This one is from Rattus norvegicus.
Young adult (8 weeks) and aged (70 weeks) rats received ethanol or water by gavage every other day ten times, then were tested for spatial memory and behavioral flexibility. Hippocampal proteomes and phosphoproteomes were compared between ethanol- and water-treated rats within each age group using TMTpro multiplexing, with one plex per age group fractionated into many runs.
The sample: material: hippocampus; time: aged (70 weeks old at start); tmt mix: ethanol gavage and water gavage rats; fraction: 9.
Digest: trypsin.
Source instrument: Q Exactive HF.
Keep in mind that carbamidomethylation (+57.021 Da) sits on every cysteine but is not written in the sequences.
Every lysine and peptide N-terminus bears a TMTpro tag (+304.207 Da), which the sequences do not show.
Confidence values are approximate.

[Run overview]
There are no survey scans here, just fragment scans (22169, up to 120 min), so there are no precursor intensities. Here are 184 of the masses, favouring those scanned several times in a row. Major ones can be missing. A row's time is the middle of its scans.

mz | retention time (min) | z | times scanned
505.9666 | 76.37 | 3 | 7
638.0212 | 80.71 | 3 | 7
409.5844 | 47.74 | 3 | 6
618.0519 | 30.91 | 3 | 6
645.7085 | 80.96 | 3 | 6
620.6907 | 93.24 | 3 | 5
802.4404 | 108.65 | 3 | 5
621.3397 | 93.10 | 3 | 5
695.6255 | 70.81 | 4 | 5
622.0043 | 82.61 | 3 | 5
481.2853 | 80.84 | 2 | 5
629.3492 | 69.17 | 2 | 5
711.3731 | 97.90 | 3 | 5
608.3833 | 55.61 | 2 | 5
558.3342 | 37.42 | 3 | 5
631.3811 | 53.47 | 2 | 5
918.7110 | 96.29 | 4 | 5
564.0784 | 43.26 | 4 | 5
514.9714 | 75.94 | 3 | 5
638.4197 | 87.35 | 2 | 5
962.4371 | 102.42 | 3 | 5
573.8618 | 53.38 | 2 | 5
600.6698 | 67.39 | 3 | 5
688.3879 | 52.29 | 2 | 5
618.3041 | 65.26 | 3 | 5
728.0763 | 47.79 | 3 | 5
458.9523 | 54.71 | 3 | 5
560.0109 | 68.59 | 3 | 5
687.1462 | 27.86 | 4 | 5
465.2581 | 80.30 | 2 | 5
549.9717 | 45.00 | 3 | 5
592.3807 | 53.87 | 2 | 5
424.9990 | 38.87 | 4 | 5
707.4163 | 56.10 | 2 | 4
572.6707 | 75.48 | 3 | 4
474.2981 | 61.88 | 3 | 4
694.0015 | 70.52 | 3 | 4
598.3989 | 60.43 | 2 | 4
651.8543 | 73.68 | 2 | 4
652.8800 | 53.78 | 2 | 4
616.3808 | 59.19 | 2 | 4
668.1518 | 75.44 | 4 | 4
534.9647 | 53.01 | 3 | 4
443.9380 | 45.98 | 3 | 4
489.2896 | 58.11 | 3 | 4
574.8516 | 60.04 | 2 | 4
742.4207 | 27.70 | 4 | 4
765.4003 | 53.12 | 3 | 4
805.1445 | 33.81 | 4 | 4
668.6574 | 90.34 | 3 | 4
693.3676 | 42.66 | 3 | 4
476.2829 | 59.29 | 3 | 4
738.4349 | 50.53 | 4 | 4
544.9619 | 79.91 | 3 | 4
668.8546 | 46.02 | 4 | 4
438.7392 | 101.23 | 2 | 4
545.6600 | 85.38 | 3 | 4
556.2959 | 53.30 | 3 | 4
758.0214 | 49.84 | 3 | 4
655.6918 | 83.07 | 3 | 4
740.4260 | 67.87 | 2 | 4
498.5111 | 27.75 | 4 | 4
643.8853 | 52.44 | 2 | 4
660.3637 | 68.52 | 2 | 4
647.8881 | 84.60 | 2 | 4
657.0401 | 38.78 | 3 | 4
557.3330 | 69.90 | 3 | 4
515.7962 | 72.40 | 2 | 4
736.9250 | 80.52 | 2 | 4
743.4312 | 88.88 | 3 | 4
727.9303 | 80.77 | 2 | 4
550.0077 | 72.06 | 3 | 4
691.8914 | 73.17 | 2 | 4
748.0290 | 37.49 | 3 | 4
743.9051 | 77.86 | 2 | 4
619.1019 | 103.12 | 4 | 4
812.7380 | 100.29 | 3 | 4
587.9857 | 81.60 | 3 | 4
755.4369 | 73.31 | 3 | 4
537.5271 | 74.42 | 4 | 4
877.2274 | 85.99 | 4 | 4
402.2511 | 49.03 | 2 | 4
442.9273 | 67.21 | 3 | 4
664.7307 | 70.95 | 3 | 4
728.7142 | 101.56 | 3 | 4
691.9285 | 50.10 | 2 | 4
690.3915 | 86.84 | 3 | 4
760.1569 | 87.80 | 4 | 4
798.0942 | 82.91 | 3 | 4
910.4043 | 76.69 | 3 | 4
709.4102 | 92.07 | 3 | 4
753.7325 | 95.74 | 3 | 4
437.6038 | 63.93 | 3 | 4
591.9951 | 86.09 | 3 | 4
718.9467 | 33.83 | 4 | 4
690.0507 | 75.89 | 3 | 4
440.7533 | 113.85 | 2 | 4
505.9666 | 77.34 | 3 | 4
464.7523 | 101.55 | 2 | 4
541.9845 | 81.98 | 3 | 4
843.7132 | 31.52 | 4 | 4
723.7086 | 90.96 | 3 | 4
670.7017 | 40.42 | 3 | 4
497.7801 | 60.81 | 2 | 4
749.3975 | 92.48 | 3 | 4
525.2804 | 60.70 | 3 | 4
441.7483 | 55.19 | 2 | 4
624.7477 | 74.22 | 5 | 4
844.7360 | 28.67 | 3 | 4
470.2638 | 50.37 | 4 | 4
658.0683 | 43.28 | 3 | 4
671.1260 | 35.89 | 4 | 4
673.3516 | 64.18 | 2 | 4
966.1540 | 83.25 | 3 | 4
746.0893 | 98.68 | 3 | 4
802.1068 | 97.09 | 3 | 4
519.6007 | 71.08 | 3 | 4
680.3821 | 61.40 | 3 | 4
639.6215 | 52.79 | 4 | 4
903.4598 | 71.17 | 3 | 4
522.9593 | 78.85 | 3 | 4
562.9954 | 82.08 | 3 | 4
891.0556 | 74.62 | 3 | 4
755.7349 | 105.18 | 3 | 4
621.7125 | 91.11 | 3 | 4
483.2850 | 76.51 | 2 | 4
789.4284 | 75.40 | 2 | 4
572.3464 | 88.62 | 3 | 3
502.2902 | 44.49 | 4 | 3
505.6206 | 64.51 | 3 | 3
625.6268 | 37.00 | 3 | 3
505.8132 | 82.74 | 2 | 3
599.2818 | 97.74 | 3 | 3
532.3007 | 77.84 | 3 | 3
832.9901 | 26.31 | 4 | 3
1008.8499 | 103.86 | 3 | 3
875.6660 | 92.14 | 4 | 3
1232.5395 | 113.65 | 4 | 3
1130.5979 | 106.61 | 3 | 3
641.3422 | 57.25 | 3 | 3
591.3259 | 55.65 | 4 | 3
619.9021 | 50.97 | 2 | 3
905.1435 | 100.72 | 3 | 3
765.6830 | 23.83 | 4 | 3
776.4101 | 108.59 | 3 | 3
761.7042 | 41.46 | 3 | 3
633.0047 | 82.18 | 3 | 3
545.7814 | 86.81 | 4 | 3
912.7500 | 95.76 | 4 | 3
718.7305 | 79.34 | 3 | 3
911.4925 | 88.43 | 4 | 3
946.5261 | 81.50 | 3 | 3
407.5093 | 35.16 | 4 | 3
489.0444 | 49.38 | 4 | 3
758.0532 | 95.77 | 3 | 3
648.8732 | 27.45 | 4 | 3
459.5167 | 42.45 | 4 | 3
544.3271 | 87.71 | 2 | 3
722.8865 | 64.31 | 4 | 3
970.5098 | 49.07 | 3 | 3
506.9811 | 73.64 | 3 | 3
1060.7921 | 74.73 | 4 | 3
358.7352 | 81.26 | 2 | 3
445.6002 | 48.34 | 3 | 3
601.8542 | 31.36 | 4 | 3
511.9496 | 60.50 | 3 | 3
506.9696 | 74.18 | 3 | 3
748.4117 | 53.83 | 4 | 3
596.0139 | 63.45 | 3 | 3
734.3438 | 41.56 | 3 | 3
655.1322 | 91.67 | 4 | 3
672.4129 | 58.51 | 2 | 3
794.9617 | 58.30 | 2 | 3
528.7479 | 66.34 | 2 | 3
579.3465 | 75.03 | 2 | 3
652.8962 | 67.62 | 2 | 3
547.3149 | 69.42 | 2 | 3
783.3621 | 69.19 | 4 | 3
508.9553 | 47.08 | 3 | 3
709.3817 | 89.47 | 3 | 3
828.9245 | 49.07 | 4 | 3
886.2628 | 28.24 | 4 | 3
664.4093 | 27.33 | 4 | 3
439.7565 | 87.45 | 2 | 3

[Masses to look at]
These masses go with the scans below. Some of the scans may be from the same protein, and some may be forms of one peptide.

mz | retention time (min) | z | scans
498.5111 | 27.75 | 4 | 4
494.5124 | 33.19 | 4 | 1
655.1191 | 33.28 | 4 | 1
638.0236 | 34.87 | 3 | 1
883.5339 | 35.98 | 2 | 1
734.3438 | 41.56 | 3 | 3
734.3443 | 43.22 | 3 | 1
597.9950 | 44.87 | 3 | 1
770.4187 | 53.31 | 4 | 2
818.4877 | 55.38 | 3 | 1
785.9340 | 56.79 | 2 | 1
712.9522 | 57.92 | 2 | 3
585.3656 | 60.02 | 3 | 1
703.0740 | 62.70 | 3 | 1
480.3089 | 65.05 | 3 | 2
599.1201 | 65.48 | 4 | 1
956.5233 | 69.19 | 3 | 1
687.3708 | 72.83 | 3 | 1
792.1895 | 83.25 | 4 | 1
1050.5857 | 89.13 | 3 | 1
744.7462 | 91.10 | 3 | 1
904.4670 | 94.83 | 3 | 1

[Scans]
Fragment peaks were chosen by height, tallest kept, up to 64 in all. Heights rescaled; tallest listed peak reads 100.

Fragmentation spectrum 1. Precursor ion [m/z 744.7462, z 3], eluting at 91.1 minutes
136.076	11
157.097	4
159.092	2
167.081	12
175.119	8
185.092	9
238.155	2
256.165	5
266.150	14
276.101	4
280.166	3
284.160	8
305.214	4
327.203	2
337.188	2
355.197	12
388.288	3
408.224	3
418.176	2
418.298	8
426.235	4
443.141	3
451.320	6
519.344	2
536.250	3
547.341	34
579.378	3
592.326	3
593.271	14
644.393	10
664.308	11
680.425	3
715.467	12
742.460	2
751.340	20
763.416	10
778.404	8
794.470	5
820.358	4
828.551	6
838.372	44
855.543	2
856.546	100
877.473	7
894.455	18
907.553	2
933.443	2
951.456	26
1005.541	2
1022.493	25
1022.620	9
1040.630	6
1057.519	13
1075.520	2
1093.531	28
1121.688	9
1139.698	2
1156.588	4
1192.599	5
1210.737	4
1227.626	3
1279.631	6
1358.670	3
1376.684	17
Matched peaks: 175.12 y1; 536.25 y4; 593.27 y5; 664.31 y6; 751.34 y7; 838.37 y8; 951.46 y9; 1022.49 y10; 1093.53 y11; 1192.60 y12; 1279.63 y13; 1376.68 y14; 418.30 b1; 547.34 b2; 644.39 b3; 856.55 b5; 1040.63 b7; 1139.70 b8; 1210.74 b9; 418.18 y3-NH3; 820.36 y8-H2O; 933.44 y9-H2O; 1075.52 y11-H2O; 1358.67 y14-H2O; 1022.62 b7-H2O; 1121.69 b8-H2O; 519.34 a2; 828.55 a5; 157.10 internal-PS-CO; 167.08 internal-PS-H2O; 185.09 internal-PS; 256.17 internal-AAL; 266.15 internal-PSV-H2O; 284.16 internal-PSV; 355.20 internal-PSVA; 426.24 internal-PSVAA; 305.21 tag ion
Assignment: LEPVLPSVAALSSAGTMER (prob. 99%)
Protein: Arf-GAP with coiled-coil, ANK repeat and PH domain-containing protein (Acap3, A0A8I6A5L6)

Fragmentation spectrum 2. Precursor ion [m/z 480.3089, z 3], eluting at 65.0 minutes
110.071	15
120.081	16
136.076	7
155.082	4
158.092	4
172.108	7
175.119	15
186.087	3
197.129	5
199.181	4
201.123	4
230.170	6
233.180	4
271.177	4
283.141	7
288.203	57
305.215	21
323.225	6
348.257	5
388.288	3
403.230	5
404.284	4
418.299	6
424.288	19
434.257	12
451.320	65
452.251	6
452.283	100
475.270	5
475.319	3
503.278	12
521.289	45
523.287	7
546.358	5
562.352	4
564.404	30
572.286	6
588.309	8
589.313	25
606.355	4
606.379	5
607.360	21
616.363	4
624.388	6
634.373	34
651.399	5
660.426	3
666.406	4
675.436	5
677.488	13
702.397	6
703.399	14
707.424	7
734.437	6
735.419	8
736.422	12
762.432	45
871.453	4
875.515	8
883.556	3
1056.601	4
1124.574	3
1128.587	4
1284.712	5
Matched peaks: 451.32 y1; 564.40 y2; 677.49 y3; 434.26 b1; 521.29 b2; 634.37 b3; 762.43 b4; 875.52 b5; 503.28 b2-H2O; 616.36 b3-H2O; 606.38 a3; 734.44 a4; 305.22 tag ion
Assignment: ESLQLIK (prob. 70%); alternatively ESIQILK (prob. 15%); alternatively ESLQLLK (prob. 15%)
Protein: Tyrosine-protein kinase Fyn (Fyn, Q62844)

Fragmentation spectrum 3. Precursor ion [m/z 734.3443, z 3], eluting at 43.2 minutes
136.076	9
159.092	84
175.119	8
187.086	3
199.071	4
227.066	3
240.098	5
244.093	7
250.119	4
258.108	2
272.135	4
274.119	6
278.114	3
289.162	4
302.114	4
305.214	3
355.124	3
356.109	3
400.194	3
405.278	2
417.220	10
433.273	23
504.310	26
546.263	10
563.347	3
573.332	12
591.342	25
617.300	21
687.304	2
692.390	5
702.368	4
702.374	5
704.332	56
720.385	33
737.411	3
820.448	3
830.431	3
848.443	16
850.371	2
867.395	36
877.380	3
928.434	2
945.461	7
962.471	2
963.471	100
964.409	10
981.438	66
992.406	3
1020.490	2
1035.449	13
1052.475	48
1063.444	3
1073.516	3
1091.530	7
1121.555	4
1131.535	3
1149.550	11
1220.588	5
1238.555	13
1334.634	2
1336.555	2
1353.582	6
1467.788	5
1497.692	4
Matched peaks: 175.12 y1; 289.16 y2; 417.22 y3; 546.26 y4; 617.30 y5; 704.33 y6; 867.40 y7; 981.44 y8; 1052.48 y9; 1238.56 y10; 1353.58 y11; 433.27 b1; 504.31 b2; 591.34 b3; 720.39 b4; 848.44 b5; 963.47 b6; 1149.55 b7; 1220.59 b8; 1334.63 b9; 1497.69 b10; 272.14 y2-NH3; 400.19 y3-NH3; 687.30 y6-NH3; 850.37 y7-NH3; 964.41 y8-NH3; 1035.45 y9-NH3; 1336.56 y11-NH3; 573.33 b3-H2O; 702.37 b4-H2O; 830.43 b5-H2O; 945.46 b6-H2O; 1131.54 b7-H2O; 405.28 a1; 563.35 a3; 692.39 a4; 820.45 a5; 1121.56 a7; 240.10 internal-EQ-H2O; 244.09 internal-QN(deam); 250.12 internal-NY-CO; 258.11 internal-EQ; 274.12 internal-N(deam)W-CO; 278.11 internal-NY; 302.11 internal-N(deam)W; 136.08 immonium Y; 159.09 immonium W; 305.21 tag ion
Assignment: QASEQN(deam)WANYSAEQNR (prob. 99%)
Protein: Gap junction alpha-1 protein (Gja1, P08050)

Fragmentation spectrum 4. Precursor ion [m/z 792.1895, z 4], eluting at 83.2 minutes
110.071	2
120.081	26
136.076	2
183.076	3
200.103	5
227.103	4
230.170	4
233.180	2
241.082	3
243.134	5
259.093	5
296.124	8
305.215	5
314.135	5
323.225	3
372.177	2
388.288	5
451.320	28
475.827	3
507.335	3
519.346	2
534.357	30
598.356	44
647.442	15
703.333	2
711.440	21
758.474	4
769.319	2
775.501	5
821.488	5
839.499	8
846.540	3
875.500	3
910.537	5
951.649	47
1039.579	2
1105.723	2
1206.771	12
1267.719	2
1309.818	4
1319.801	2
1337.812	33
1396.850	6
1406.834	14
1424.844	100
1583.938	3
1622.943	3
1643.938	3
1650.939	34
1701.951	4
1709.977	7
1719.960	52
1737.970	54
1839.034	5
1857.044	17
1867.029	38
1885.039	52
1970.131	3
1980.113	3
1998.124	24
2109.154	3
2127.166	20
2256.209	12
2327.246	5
Matched peaks: 451.32 y1; 598.36 y2; 711.44 y3; 839.50 y4; 910.54 y5; 1039.58 y6; 519.35 b2; 951.65 b3; 1105.72 b5; 1206.77 b6; 1337.81 b7; 1424.84 b8; 1650.94 b10; 1737.97 b11; 1885.04 b12; 1998.12 b13; 2127.17 b14; 2256.21 b15; 2327.25 b16; 534.36 y2-CH4SO; 647.44 y3-CH4SO; 775.50 y4-CH4SO; 821.49 y4-H2O; 846.54 y5-CH4SO; 1319.80 b7-H2O; 1406.83 b8-H2O; 1719.96 b11-H2O; 1867.03 b12-H2O; 1980.11 b13-H2O; 2109.15 b14-H2O; 1309.82 a7; 1396.85 a8; 1622.94 a10; 1709.98 a11; 1857.04 a12; 1970.13 a13; 200.10 internal-AQ; 227.10 internal-PE; 241.08 internal-EE-H2O; 243.13 internal-LE; 259.09 internal-EE; 296.12 internal-SPE-H2O; 314.14 internal-SPE; 372.18 internal-LEE; 703.33 internal-PESFLE; 120.08 immonium F; 305.22 tag ion
Assignment: TLKPGTMSPESFLEEAQIM(ox)K (prob. 99%)
Protein: Tyrosine-protein kinase Fyn (Fyn, Q62844)

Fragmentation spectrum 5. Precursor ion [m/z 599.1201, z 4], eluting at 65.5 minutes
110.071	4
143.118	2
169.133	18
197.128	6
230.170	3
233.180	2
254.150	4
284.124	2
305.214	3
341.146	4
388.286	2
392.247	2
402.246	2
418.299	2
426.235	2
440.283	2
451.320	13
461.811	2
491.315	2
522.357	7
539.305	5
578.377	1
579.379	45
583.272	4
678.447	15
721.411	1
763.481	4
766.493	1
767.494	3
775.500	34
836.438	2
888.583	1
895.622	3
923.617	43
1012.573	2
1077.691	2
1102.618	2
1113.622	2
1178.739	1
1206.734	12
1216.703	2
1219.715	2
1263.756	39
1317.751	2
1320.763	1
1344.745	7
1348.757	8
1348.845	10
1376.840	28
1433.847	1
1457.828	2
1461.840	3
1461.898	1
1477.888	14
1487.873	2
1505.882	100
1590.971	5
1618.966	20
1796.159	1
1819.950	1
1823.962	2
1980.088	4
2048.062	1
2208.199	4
Matched peaks: 451.32 y1; 522.36 y2; 579.38 y3; 678.45 y4; 775.50 y5; 888.58 y6; 392.25 b1; 491.32 b2; 923.62 b3; 1077.69 b5; 1206.73 b6; 1263.76 b7; 1376.84 b8; 1505.88 b9; 1618.97 b10; 1487.87 b9-H2O; 895.62 a3; 1178.74 a6; 1348.85 a8; 1477.89 a9; 1590.97 a10; 169.13 internal-PV-CO; 197.13 internal-PV; 254.15 internal-PVG; 284.12 internal-PGE; 341.15 internal-PGEG; 583.27 internal-PGEGLE; 305.21 tag ion
Assignment: SVKPGEGLELPVGAK (prob. 99%)
Protein: SH3 and multiple ankyrin repeat domains protein 2 (Shank2, Q9QX74)

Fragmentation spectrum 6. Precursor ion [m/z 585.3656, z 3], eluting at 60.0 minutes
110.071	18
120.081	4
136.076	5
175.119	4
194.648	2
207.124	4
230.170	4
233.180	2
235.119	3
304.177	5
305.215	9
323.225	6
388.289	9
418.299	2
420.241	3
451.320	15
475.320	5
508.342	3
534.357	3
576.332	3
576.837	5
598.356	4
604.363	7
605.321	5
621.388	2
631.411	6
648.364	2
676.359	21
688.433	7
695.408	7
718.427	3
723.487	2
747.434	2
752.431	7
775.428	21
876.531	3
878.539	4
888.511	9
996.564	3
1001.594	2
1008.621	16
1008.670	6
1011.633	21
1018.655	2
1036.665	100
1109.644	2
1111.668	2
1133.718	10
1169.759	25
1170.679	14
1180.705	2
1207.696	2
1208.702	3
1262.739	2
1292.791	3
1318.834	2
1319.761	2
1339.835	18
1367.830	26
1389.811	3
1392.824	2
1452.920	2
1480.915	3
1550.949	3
Matched peaks: 718.43 y7; 475.32 b2; 604.36 b3; 1036.67 b4; 1133.72 b5; 1367.83 b7; 1480.92 b8; 1262.74 y9-NH3; 1018.66 b4-H2O; 1008.67 a4; 1339.84 a7; 1452.92 a8; 110.07 immonium H; 305.22 tag ion
Assignment: GLEKPPHLAAL (prob. 98%)
Protein: N-acylneuraminate cytidylyltransferase (Cmas, P69060)

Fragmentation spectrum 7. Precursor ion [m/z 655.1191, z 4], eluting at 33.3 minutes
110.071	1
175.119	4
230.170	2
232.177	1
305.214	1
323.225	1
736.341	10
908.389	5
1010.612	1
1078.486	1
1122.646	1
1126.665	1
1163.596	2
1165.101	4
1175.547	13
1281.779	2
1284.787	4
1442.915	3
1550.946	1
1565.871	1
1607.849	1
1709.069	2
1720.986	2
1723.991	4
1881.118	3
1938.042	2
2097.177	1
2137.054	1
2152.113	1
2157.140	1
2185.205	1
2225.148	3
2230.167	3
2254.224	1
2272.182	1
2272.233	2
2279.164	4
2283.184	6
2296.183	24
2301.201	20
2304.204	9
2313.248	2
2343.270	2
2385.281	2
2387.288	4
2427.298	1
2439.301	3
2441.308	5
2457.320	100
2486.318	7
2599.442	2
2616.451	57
Matched peaks: 175.12 y1; 736.34 y7; 908.39 y9; 1078.49 y11; 1175.55 y12; 1607.85 y13; 2097.18 y15; 1010.61 b4; 1442.92 b5; 305.21 tag ion
Assignment: SEGKKPGIGDSGCSAVR (prob. 90%)
Protein: Immunity-related GTPase Q (Irgq, A0ABK0M2S5)

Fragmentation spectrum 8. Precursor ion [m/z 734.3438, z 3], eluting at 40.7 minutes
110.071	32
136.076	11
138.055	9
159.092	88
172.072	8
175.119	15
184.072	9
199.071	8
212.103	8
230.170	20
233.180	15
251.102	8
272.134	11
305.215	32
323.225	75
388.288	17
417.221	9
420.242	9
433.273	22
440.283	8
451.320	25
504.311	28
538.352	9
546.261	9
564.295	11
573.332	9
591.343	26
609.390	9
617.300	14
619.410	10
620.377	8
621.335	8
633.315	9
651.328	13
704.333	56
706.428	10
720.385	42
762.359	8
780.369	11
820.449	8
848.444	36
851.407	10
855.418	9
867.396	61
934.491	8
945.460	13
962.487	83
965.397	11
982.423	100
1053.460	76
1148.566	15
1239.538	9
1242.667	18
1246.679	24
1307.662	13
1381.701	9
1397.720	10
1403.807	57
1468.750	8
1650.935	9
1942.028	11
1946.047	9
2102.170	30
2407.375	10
Same precursor as scan 3, but 3 min earlier. A modification may sit on another residue here, which would move the fragments between the two sites. Recurring here: scan 3's b4, b5, y1, y3, y4, y5, y6 and y7.
Matched peaks: 175.12 y1; 417.22 y3; 546.26 y4; 617.30 y5; 704.33 y6; 867.40 y7; 982.42 y8; 1053.46 y9; 1239.54 y10; 433.27 b1; 504.31 b2; 591.34 b3; 720.39 b4; 848.44 b5; 962.49 b6; 1148.57 b7; 272.13 y2-NH3; 965.40 y8-NH3; 573.33 b3-H2O; 945.46 b6-NH3; 820.45 a5; 934.49 a6; 251.10 internal-YS; 136.08 immonium Y; 159.09 immonium W; 305.22 tag ion
Assignment: QASEQNWAN(deam)YSAEQNR (prob. 99%)
Protein: Gap junction alpha-1 protein (Gja1, P08050)

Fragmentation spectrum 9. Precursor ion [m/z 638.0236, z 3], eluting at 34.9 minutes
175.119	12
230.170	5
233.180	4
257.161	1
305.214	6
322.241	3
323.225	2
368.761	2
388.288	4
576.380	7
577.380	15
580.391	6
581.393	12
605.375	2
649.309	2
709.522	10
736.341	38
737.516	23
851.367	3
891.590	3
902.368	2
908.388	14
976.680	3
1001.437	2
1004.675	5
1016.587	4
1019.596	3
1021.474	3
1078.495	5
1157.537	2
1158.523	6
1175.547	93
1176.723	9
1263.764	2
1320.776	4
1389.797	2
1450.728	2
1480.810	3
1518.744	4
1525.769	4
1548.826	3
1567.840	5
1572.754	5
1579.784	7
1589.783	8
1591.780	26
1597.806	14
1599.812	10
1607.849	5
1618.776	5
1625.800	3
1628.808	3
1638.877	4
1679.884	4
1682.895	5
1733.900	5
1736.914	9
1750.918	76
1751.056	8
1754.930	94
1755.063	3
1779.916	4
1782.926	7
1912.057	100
Against scan 7, the neutral mass is about 705.40 Da lighter. The peaks in common include scan 7's y1, y7, y9, y11 and y12. Shifted by that mass: that scan's b5 to 737.52 (b1 here).
Matched peaks: 175.12 y1; 649.31 y6; 736.34 y7; 851.37 y8; 908.39 y9; 1021.47 y10; 1078.50 y11; 1175.55 y12; 737.52 b1; 891.59 b3; 1004.68 b4; 1176.72 b6; 1263.76 b7; 1320.78 b8; 1480.81 b9; 1567.84 b10; 1638.88 b11; 257.16 y2-NH3; 1157.54 y12-H2O; 1158.52 y12-NH3; 709.52 a1; 976.68 a4; 1912.06 precursor; 305.21 tag ion
Assignment: KPGIGDSGCSAVR (prob. 99%)
Protein: Immunity-related GTPase Q (Irgq, A0ABK0M2S5)

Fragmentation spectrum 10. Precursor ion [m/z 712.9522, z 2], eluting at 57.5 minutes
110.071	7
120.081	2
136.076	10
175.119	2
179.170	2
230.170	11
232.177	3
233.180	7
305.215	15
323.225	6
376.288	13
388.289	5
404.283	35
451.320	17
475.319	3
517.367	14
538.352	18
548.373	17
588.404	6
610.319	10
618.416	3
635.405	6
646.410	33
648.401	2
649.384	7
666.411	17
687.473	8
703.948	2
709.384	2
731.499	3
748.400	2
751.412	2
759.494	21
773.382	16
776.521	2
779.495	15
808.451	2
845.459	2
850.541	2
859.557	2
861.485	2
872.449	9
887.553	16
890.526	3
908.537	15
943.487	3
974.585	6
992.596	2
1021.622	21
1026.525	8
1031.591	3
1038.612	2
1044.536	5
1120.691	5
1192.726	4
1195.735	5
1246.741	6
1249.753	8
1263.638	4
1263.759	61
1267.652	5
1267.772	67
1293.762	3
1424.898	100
Matched peaks: 451.32 y1; 538.35 y2; 666.41 y3; 779.50 y4; 908.54 y5; 1021.62 y6; 404.28 b1; 517.37 b2; 646.41 b3; 759.49 b4; 887.55 b5; 974.59 b6; 648.40 y3-H2O; 649.38 y3-NH3; 890.53 y5-H2O; 376.29 a1; 618.42 a3; 731.50 a4; 859.56 a5; 703.95 precursor-H2O++; 1424.90 precursor; 305.22 tag ion
Assignment: VIEIQSK (prob. 50%); alternatively VLELQSK (prob. 50%)
Protein: Histone deacetylase (Hdac5, A0A8I6G4R8)

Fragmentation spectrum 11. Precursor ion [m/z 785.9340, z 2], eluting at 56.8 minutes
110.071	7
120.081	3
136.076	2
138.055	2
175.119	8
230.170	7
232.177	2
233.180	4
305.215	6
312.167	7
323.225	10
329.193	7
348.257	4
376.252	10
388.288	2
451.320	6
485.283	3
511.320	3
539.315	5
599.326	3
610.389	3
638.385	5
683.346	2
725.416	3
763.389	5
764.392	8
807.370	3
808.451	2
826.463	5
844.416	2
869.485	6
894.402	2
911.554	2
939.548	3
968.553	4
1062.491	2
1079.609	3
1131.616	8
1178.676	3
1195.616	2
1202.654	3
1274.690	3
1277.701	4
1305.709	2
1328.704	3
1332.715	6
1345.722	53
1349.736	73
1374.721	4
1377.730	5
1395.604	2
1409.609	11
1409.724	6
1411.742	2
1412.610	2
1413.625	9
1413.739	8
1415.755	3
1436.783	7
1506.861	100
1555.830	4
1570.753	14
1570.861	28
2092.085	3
Matched peaks: 175.12 y1; 329.19 y3; 485.28 y5; 1195.62 y11; 376.25 b1; 539.32 b2; 638.39 b3; 725.42 b4; 826.46 b5; 939.55 b6; 312.17 y3-NH3; 869.49 y9-CH4SO; 968.55 y10-CH4SO; 1131.62 y11-CH4SO; 808.45 b5-H2O; 1079.61 b8-CH4SO; 1178.68 b9-CH4SO; 348.26 a1; 511.32 a2; 610.39 a3; 911.55 a6; 1570.86 precursor; 136.08 immonium Y; 305.22 tag ion
Assignment: AYVSTLM(ox)GVPGR (prob. 90%)
Protein: Eukaryotic translation initiation factor 3 subunit F (Eif3f, D4AC36)

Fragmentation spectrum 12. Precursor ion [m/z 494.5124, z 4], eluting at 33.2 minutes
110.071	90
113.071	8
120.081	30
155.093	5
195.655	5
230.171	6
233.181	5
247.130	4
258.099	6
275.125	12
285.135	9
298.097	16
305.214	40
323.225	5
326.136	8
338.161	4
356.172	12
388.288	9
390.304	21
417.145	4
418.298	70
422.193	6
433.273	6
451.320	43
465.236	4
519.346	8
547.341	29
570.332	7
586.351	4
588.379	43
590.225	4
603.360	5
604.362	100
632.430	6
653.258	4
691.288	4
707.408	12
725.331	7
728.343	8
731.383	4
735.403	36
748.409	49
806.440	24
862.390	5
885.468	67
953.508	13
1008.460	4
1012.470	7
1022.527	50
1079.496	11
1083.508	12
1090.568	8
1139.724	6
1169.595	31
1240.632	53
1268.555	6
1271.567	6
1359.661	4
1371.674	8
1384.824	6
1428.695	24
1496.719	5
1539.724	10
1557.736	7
Matched peaks: 451.32 y1; 588.38 y2; 748.41 y3; 885.47 y4; 1022.53 y5; 1169.60 y6; 1240.63 y7; 1371.67 y8; 1428.70 y9; 1557.74 y10; 418.30 b1; 547.34 b2; 604.36 b3; 735.40 b4; 806.44 b5; 953.51 b6; 1090.57 b7; 731.38 y3-NH3; 1539.72 y10-H2O; 586.35 b3-H2O; 390.30 a1; 519.35 a2; 707.41 a4; 247.13 internal-HH-CO; 275.13 internal-HH; 285.14 internal-FH; 298.10 internal-HC; 356.17 internal-AFH; 422.19 internal-FHH; 110.07 immonium H; 120.08 immonium F; 305.21 tag ion
Assignment: LEGMAFHHCHK (prob. 99%)
Protein: Probable proton-coupled zinc antiporter SLC30A3 (Slc30a3, Q6QIX3)

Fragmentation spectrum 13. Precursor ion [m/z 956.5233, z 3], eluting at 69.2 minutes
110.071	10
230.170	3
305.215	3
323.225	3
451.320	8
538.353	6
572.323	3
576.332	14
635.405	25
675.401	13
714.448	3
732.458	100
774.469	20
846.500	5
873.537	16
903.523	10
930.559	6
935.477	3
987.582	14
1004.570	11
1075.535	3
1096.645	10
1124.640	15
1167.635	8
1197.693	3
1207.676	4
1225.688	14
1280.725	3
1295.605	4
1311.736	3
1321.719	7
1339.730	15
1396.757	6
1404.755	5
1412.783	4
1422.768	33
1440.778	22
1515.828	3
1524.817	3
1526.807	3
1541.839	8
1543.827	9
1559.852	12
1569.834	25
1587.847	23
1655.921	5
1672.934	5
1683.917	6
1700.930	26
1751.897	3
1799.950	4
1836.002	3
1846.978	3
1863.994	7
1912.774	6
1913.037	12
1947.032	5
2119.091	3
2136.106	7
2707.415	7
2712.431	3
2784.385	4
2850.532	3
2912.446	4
Matched peaks: 451.32 y1; 538.35 y2; 635.41 y3; 732.46 y4; 846.50 y5; 903.52 y6; 1004.57 y7; 1167.64 y8; 1280.73 y9; 576.33 b3; 675.40 b4; 774.47 b5; 873.54 b6; 930.56 b7; 987.58 b8; 1124.64 b9; 1225.69 b10; 1339.73 b11; 1440.78 b12; 1587.85 b13; 1700.93 b14; 1863.99 b15; 2136.11 b18; 714.45 y4-H2O; 1207.68 b10-H2O; 1321.72 b11-H2O; 1422.77 b12-H2O; 1569.83 b13-H2O; 1683.92 b14-NH3; 1846.98 b15-NH3; 1947.03 b16-H2O; 2119.09 b18-NH3; 1096.65 a9; 1197.69 a10; 1311.74 a11; 1412.78 a12; 1559.85 a13; 1672.93 a14; 1836.00 a15; 110.07 immonium H; 305.22 tag ion
Assignment: GVDVVVGGHTNTFLYTGNPPSK (prob. 99%)
Protein: 5'-nucleotidase (Nt5e, P21588)

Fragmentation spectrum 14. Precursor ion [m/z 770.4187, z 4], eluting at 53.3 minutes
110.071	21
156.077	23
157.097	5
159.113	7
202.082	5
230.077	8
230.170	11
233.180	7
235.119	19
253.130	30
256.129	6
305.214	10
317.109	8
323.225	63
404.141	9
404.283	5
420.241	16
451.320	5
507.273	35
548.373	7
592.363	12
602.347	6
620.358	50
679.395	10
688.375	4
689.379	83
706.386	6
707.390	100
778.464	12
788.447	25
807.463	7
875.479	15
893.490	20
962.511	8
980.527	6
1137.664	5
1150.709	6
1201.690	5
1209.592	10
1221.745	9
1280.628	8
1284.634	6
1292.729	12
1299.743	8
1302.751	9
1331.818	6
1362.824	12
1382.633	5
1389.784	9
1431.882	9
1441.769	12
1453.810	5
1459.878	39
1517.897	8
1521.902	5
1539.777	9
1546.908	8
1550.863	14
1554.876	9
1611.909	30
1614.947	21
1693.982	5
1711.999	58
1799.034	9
Matched peaks: no ion series assigned
Assignment: unknown

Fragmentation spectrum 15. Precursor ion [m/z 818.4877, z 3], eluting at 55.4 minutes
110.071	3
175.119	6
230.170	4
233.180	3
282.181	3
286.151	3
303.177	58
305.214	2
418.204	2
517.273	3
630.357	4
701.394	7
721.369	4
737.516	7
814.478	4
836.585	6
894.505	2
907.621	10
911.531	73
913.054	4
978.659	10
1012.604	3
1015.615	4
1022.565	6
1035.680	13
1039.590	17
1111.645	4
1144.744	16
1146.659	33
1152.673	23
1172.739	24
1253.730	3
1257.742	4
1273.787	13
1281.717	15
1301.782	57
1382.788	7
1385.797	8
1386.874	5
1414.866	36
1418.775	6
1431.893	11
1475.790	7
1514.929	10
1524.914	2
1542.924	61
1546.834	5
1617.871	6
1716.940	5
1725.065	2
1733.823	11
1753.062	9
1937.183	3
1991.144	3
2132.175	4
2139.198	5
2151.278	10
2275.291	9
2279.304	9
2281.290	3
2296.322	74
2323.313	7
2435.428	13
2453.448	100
Matched peaks: 175.12 y1; 303.18 y2; 418.20 y3; 517.27 y4; 630.36 y5; 701.39 y6; 814.48 y7; 911.53 y8; 1039.59 y9; 1152.67 y10; 1281.72 y11; 1418.78 y12; 1475.79 y13; 1546.83 y14; 1617.87 y15; 1716.94 y16; 737.52 b1; 836.59 b2; 907.62 b3; 978.66 b4; 1035.68 b5; 1172.74 b6; 1301.78 b7; 1414.87 b8; 1542.92 b9; 1753.06 b11; 1937.18 b13; 2151.28 b15; 286.15 y2-NH3; 894.51 y8-NH3; 1022.57 y9-NH3; 1524.91 b9-H2O; 1144.74 a6; 1273.79 a7; 1386.87 a8; 1514.93 a9; 1725.07 a11; 2453.45 precursor; 282.18 internal-PLA; 110.07 immonium H; 305.21 tag ion
Assignment: KVAAGHELQPLAIVDQR (prob. 99%)
Protein: Gap junction alpha-1 protein (Gja1, P08050)

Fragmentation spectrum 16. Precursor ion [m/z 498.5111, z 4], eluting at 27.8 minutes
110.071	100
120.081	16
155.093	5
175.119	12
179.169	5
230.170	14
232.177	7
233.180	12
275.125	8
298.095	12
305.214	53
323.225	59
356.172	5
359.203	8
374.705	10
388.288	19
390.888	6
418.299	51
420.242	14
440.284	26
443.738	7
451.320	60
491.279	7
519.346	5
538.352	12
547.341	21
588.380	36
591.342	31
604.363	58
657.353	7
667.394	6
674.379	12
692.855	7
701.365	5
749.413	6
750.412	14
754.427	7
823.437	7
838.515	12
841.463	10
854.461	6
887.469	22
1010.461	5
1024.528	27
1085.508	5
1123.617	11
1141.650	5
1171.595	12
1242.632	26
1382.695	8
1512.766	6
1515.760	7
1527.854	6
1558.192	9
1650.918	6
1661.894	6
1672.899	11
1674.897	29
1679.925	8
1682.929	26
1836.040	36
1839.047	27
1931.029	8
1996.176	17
Against scan 12, this peptide measures about 15.99 Da heavier. Shared peaks include that scan's b1, b2, b3, y1 and y2.
Matched peaks: 451.32 y1; 588.38 y2; 374.71 y3++; 418.30 b1; 547.34 b2; 604.36 b3; 519.35 a2; 356.17 internal-AFH; 110.07 immonium H; 120.08 immonium F; 305.21 tag ion
Assignment: LEGM(ox)AFHHCHK (prob. 98%)
Protein: Probable proton-coupled zinc antiporter SLC30A3 (Slc30a3, Q6QIX3)

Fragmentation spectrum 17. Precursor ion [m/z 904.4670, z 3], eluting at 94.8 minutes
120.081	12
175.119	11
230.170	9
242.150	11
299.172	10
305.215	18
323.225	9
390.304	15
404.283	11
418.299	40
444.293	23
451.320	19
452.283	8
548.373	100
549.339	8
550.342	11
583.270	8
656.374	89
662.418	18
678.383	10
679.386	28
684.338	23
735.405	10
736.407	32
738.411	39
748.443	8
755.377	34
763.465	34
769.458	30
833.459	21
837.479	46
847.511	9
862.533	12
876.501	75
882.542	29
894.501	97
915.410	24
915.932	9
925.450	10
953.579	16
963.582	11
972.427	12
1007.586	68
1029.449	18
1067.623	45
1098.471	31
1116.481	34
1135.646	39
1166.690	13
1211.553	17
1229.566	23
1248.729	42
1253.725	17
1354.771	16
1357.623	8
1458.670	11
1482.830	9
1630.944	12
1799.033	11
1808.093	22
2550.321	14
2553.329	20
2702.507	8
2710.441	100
Matched peaks: 175.12 y1; 444.29 y4; 656.37 y6; 769.46 y7; 882.54 y8; 953.58 y9; 1067.62 y10; 1166.69 y11; 1253.73 y12; 1354.77 y13; 1482.83 y14; 684.34 b3; 755.38 b4; 915.41 b5; 972.43 b6; 1029.45 b7; 1116.48 b8; 1229.57 b9; 1357.62 b10; 1458.67 b11; 833.46 y16-NH3++; 1098.47 b8-H2O; 1211.55 b9-H2O; 299.17 internal-NAL; 305.22 tag ion
Assignment: TMM(ox)ACGGSIQTSVNALIPDVLGR (prob. 50%); alternatively TM(ox)MACGGSIQTSVNALIPDVLGR (prob. 50%)
Protein: T-complex protein 1 subunit eta (Cct7, A0A8I6AR12)
Likely also present: FTANVGIQIVGDDLTVTNPK [z=3] - 451.32 y1; 548.37 y2; 662.42 y3; 738.41 b4; 763.47 y4; 837.48 b5; 862.53 y5; 894.50 b6; 963.58 y6; 1007.59 b7; 1135.65 b8; 1248.73 b9

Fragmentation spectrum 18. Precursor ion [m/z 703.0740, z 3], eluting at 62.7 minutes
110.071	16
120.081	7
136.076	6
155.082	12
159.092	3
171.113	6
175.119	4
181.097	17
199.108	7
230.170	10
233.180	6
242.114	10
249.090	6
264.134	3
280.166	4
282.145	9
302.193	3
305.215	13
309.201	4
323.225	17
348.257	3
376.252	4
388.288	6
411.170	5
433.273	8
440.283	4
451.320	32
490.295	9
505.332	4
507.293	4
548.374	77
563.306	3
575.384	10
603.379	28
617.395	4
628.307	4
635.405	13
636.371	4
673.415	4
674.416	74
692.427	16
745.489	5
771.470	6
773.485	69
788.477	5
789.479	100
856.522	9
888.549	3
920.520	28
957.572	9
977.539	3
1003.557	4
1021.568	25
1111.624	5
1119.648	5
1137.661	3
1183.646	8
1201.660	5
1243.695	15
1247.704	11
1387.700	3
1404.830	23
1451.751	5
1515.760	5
Matched peaks: 451.32 y1; 548.37 y2; 635.41 y3; 692.43 y4; 789.48 y5; 888.55 y6; 433.27 b1; 490.30 b2; 603.38 b3; 674.42 b4; 773.49 b5; 920.52 b6; 1021.57 b7; 617.40 y3-H2O; 309.20 y3-H2O++; 771.47 y5-H2O; 856.52 b6-CH4SO; 957.57 b7-CH4SO; 1003.56 b7-H2O; 1201.66 b9-H2O; 575.38 a3; 745.49 a5; 155.08 internal-PG; 171.11 internal-GI; 181.10 internal-TP-H2O; 199.11 internal-TP; 242.11 internal-PGS; 249.09 internal-M(ox)T; 305.22 tag ion
Assignment: QGIAVM(ox)TPTVPGSPK (prob. 99%)
Protein: SH3 and multiple ankyrin repeat domains protein 2 (Shank2, Q9QX74)

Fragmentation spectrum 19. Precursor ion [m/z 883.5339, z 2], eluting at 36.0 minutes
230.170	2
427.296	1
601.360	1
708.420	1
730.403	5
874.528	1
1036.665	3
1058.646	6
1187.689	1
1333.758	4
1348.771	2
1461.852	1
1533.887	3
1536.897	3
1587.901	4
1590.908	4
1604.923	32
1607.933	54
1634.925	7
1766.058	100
Matched peaks: 730.40 y4; 1036.67 b4; 874.53 precursor-H2O++; 1766.06 precursor
Assignment: ALKDADAK and a sodium ion in place of a proton (+21.982 Da), position not fixed by the fragments (prob. 40%); alternatively other (prob. 60%)
Protein: Type II keratin Kb9, isoform CRA_a (Krt76, A6KCR6), a common contaminant, if the peptide is right

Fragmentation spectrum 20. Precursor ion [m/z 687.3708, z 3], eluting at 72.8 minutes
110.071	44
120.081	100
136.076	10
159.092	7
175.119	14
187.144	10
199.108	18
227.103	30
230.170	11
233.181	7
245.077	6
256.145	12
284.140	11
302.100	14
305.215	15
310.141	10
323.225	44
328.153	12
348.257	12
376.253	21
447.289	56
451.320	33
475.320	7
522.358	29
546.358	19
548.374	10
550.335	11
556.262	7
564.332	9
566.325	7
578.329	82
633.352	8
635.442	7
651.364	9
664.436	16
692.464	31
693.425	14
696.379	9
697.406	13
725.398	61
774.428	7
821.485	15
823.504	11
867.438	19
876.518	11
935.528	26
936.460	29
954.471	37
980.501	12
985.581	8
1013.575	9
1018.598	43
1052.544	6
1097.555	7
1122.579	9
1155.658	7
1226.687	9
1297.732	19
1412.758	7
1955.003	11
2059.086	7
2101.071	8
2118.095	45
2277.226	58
Matched peaks: 451.32 y1; 522.36 y2; 635.44 y3; 692.46 y4; 823.50 y5; 564.33 b3; 651.36 b4; 867.44 b6; 954.47 b7; 633.35 b4-H2O; 936.46 b7-H2O; 159.09 immonium W; 305.22 tag ion
Assignment: TSASTDSPWMGLAK (prob. 99%)
Protein: Zinc finger FYVE domain-containing protein 1 (Zfyve1, D4A3T4)

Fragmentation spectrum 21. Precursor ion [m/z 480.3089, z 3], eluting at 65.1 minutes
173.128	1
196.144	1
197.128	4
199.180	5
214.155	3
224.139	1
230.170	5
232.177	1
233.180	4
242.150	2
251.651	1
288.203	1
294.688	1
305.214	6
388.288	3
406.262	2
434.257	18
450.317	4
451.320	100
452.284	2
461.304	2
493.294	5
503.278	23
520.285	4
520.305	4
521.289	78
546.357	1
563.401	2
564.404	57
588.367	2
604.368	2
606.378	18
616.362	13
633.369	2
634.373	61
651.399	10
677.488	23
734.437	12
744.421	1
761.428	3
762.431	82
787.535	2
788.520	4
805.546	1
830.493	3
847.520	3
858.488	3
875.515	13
Matched peaks: 451.32 y1; 564.40 y2; 677.49 y3; 805.55 y4; 434.26 b1; 521.29 b2; 634.37 b3; 762.43 b4; 875.52 b5; 787.54 y4-H2O; 788.52 y4-NH3; 503.28 b2-H2O; 616.36 b3-H2O; 744.42 b4-H2O; 858.49 b5-NH3; 406.26 a1; 493.29 a2; 606.38 a3; 734.44 a4; 847.52 a5; 214.16 internal-LQ-CO; 242.15 internal-LQ; 305.21 tag ion
Assignment: ESLQLIK (prob. 70%); alternatively ESIQILK (prob. 15%); alternatively ESLQLLK (prob. 15%)
Protein: Tyrosine-protein kinase Fyn (Fyn, Q62844)

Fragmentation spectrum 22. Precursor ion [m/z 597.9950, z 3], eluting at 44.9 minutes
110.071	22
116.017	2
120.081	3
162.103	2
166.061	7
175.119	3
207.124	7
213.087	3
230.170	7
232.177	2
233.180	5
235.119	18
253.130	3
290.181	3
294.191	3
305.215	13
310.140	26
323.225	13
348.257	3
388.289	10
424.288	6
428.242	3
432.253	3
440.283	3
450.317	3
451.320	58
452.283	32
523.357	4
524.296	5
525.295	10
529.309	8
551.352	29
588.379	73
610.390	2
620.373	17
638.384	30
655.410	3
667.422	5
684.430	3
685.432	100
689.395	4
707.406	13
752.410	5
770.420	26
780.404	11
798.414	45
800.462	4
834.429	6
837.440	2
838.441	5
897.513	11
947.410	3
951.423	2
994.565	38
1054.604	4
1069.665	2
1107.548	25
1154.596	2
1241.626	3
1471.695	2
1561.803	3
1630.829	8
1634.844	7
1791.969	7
Matched peaks: 451.32 y1; 588.38 y2; 685.43 y3; 800.46 y4; 897.51 y5; 994.57 y6; 1154.60 y7; 1241.63 y8; 452.28 b1; 551.35 b2; 638.38 b3; 798.41 b4; 1107.55 b7; 667.42 y3-H2O; 620.37 b3-H2O; 780.40 b4-H2O; 424.29 a1; 523.36 a2; 610.39 a3; 770.42 a4; 1791.97 precursor; 207.12 internal-PH-CO; 213.09 internal-PD; 235.12 internal-PH; 310.14 internal-PPD; 110.07 immonium H; 120.08 immonium F; 305.22 tag ion
Assignment: FVSCPPDPHK (prob. 99%)
Protein: WD repeat domain 59 (Wdr59, A0A8I6G9F8)

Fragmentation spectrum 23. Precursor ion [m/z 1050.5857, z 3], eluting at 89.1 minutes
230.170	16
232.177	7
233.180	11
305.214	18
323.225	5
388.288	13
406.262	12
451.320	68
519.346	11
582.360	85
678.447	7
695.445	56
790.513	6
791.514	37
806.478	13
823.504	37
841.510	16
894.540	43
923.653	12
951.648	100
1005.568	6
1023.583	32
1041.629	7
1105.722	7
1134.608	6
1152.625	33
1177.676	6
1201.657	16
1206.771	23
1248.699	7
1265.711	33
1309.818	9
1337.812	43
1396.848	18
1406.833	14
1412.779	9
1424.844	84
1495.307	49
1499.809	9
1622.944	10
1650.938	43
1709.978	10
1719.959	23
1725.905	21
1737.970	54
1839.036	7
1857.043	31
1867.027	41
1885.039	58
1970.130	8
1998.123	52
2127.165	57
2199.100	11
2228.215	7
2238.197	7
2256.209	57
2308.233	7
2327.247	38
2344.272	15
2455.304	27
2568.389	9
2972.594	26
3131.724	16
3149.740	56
Against scan 4, the neutral mass is about 15.99 Da lighter. Recurring here: that scan's b10, b11, b12, b13, b14, b15, b16 and y1. Shifted by that mass: that scan's y2 to 582.36, y3 to 695.45, y4 to 823.50, y5 to 894.54, y6 to 1023.58.
Matched peaks: 451.32 y1; 582.36 y2; 695.45 y3; 823.50 y4; 894.54 y5; 1023.58 y6; 1152.63 y7; 1265.71 y8; 1412.78 y9; 1499.81 y10; 1725.91 y12; 2199.10 y17; 406.26 b1; 519.35 b2; 951.65 b3; 1105.72 b5; 1206.77 b6; 1337.81 b7; 1424.84 b8; 1650.94 b10; 1737.97 b11; 1885.04 b12; 1998.12 b13; 2127.17 b14; 2256.21 b15; 2327.25 b16; 2455.30 b17; 2568.39 b18; 806.48 y4-NH3; 1005.57 y6-H2O; 1134.61 y7-H2O; 1406.83 b8-H2O; 1719.96 b11-H2O; 1867.03 b12-H2O; 2238.20 b15-H2O; 923.65 a3; 1309.82 a7; 1396.85 a8; 1622.94 a10; 1709.98 a11; 1857.04 a12; 1970.13 a13; 2228.22 a15; 3149.74 precursor; 305.21 tag ion
Assignment: TLKPGTMSPESFLEEAQIMK (prob. 99%)
Protein: Tyrosine-protein kinase Fyn (Fyn, Q62844)

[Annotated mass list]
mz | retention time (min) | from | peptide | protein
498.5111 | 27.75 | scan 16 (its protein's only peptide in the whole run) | LEGM(ox)AFHHCHK | Slc30a3 (rests on one peptide)
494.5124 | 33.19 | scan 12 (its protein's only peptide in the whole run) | LEGMAFHHCHK | Slc30a3 (rests on one peptide)
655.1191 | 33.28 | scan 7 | SEGKKPGIGDSGCSAVR | Irgq
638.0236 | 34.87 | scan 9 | KPGIGDSGCSAVR | Irgq
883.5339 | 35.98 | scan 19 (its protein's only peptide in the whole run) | ALKDADAK + a sodium ion in place of a proton (+21.982 Da) (site open) (only a guess) | Krt76, a contaminant, if the peptide is right (rests on one peptide)
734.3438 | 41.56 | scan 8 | QASEQNWAN(deam)YSAEQNR | Gja1
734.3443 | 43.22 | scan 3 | QASEQN(deam)WANYSAEQNR | Gja1
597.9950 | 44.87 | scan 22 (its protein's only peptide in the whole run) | FVSCPPDPHK | Wdr59 (rests on one peptide)
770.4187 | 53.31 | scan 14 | unlabelled | -
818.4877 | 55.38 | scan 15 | KVAAGHELQPLAIVDQR | Gja1
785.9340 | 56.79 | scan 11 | AYVSTLM(ox)GVPGR | Eif3f
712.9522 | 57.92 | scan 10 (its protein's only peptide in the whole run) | VIEIQSK (I or L uncertain) | Hdac5 (rests on one peptide)
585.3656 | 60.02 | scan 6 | GLEKPPHLAAL | Cmas
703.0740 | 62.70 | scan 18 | QGIAVM(ox)TPTVPGSPK | Shank2
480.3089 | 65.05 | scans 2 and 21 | ESLQLIK (I or L uncertain) | Fyn
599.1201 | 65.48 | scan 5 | SVKPGEGLELPVGAK | Shank2
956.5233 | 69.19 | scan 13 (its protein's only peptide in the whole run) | GVDVVVGGHTNTFLYTGNPPSK | Nt5e (rests on one peptide)
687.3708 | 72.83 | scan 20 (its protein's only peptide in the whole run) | TSASTDSPWMGLAK | Zfyve1 (rests on one peptide)
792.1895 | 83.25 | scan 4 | TLKPGTMSPESFLEEAQIM(ox)K | Fyn
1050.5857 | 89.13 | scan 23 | TLKPGTMSPESFLEEAQIMK | Fyn
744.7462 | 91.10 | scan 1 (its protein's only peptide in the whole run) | LEPVLPSVAALSSAGTMER | Acap3 (rests on one peptide)
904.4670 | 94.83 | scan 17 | TMM(ox)ACGGSIQTSVNALIPDVLGR (site uncertain) | Cct7

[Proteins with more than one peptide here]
- Scans 2, 4, 21 and 23: 2 peptides of Tyrosine-protein kinase Fyn (Fyn, Q62844). These scans cover residues 269-275 and 300-319 of its 537 residues.
- Scans 3, 8 and 15: 2 peptides of Gap junction alpha-1 protein (Gja1, P08050). These scans cover residues 304-319 and 346-362 of its 382 residues.
- Scans 5 and 18: 2 peptides of SH3 and multiple ankyrin repeat domains protein 2 (Shank2, Q9QX74). These scans cover residues 445-459 and 1264-1278 of its 1474 residues.
- Scans 7 and 9: 2 peptides of Immunity-related GTPase Q (Irgq, A0ABK0M2S5). These scans cover residues 478-494 of its 703 residues.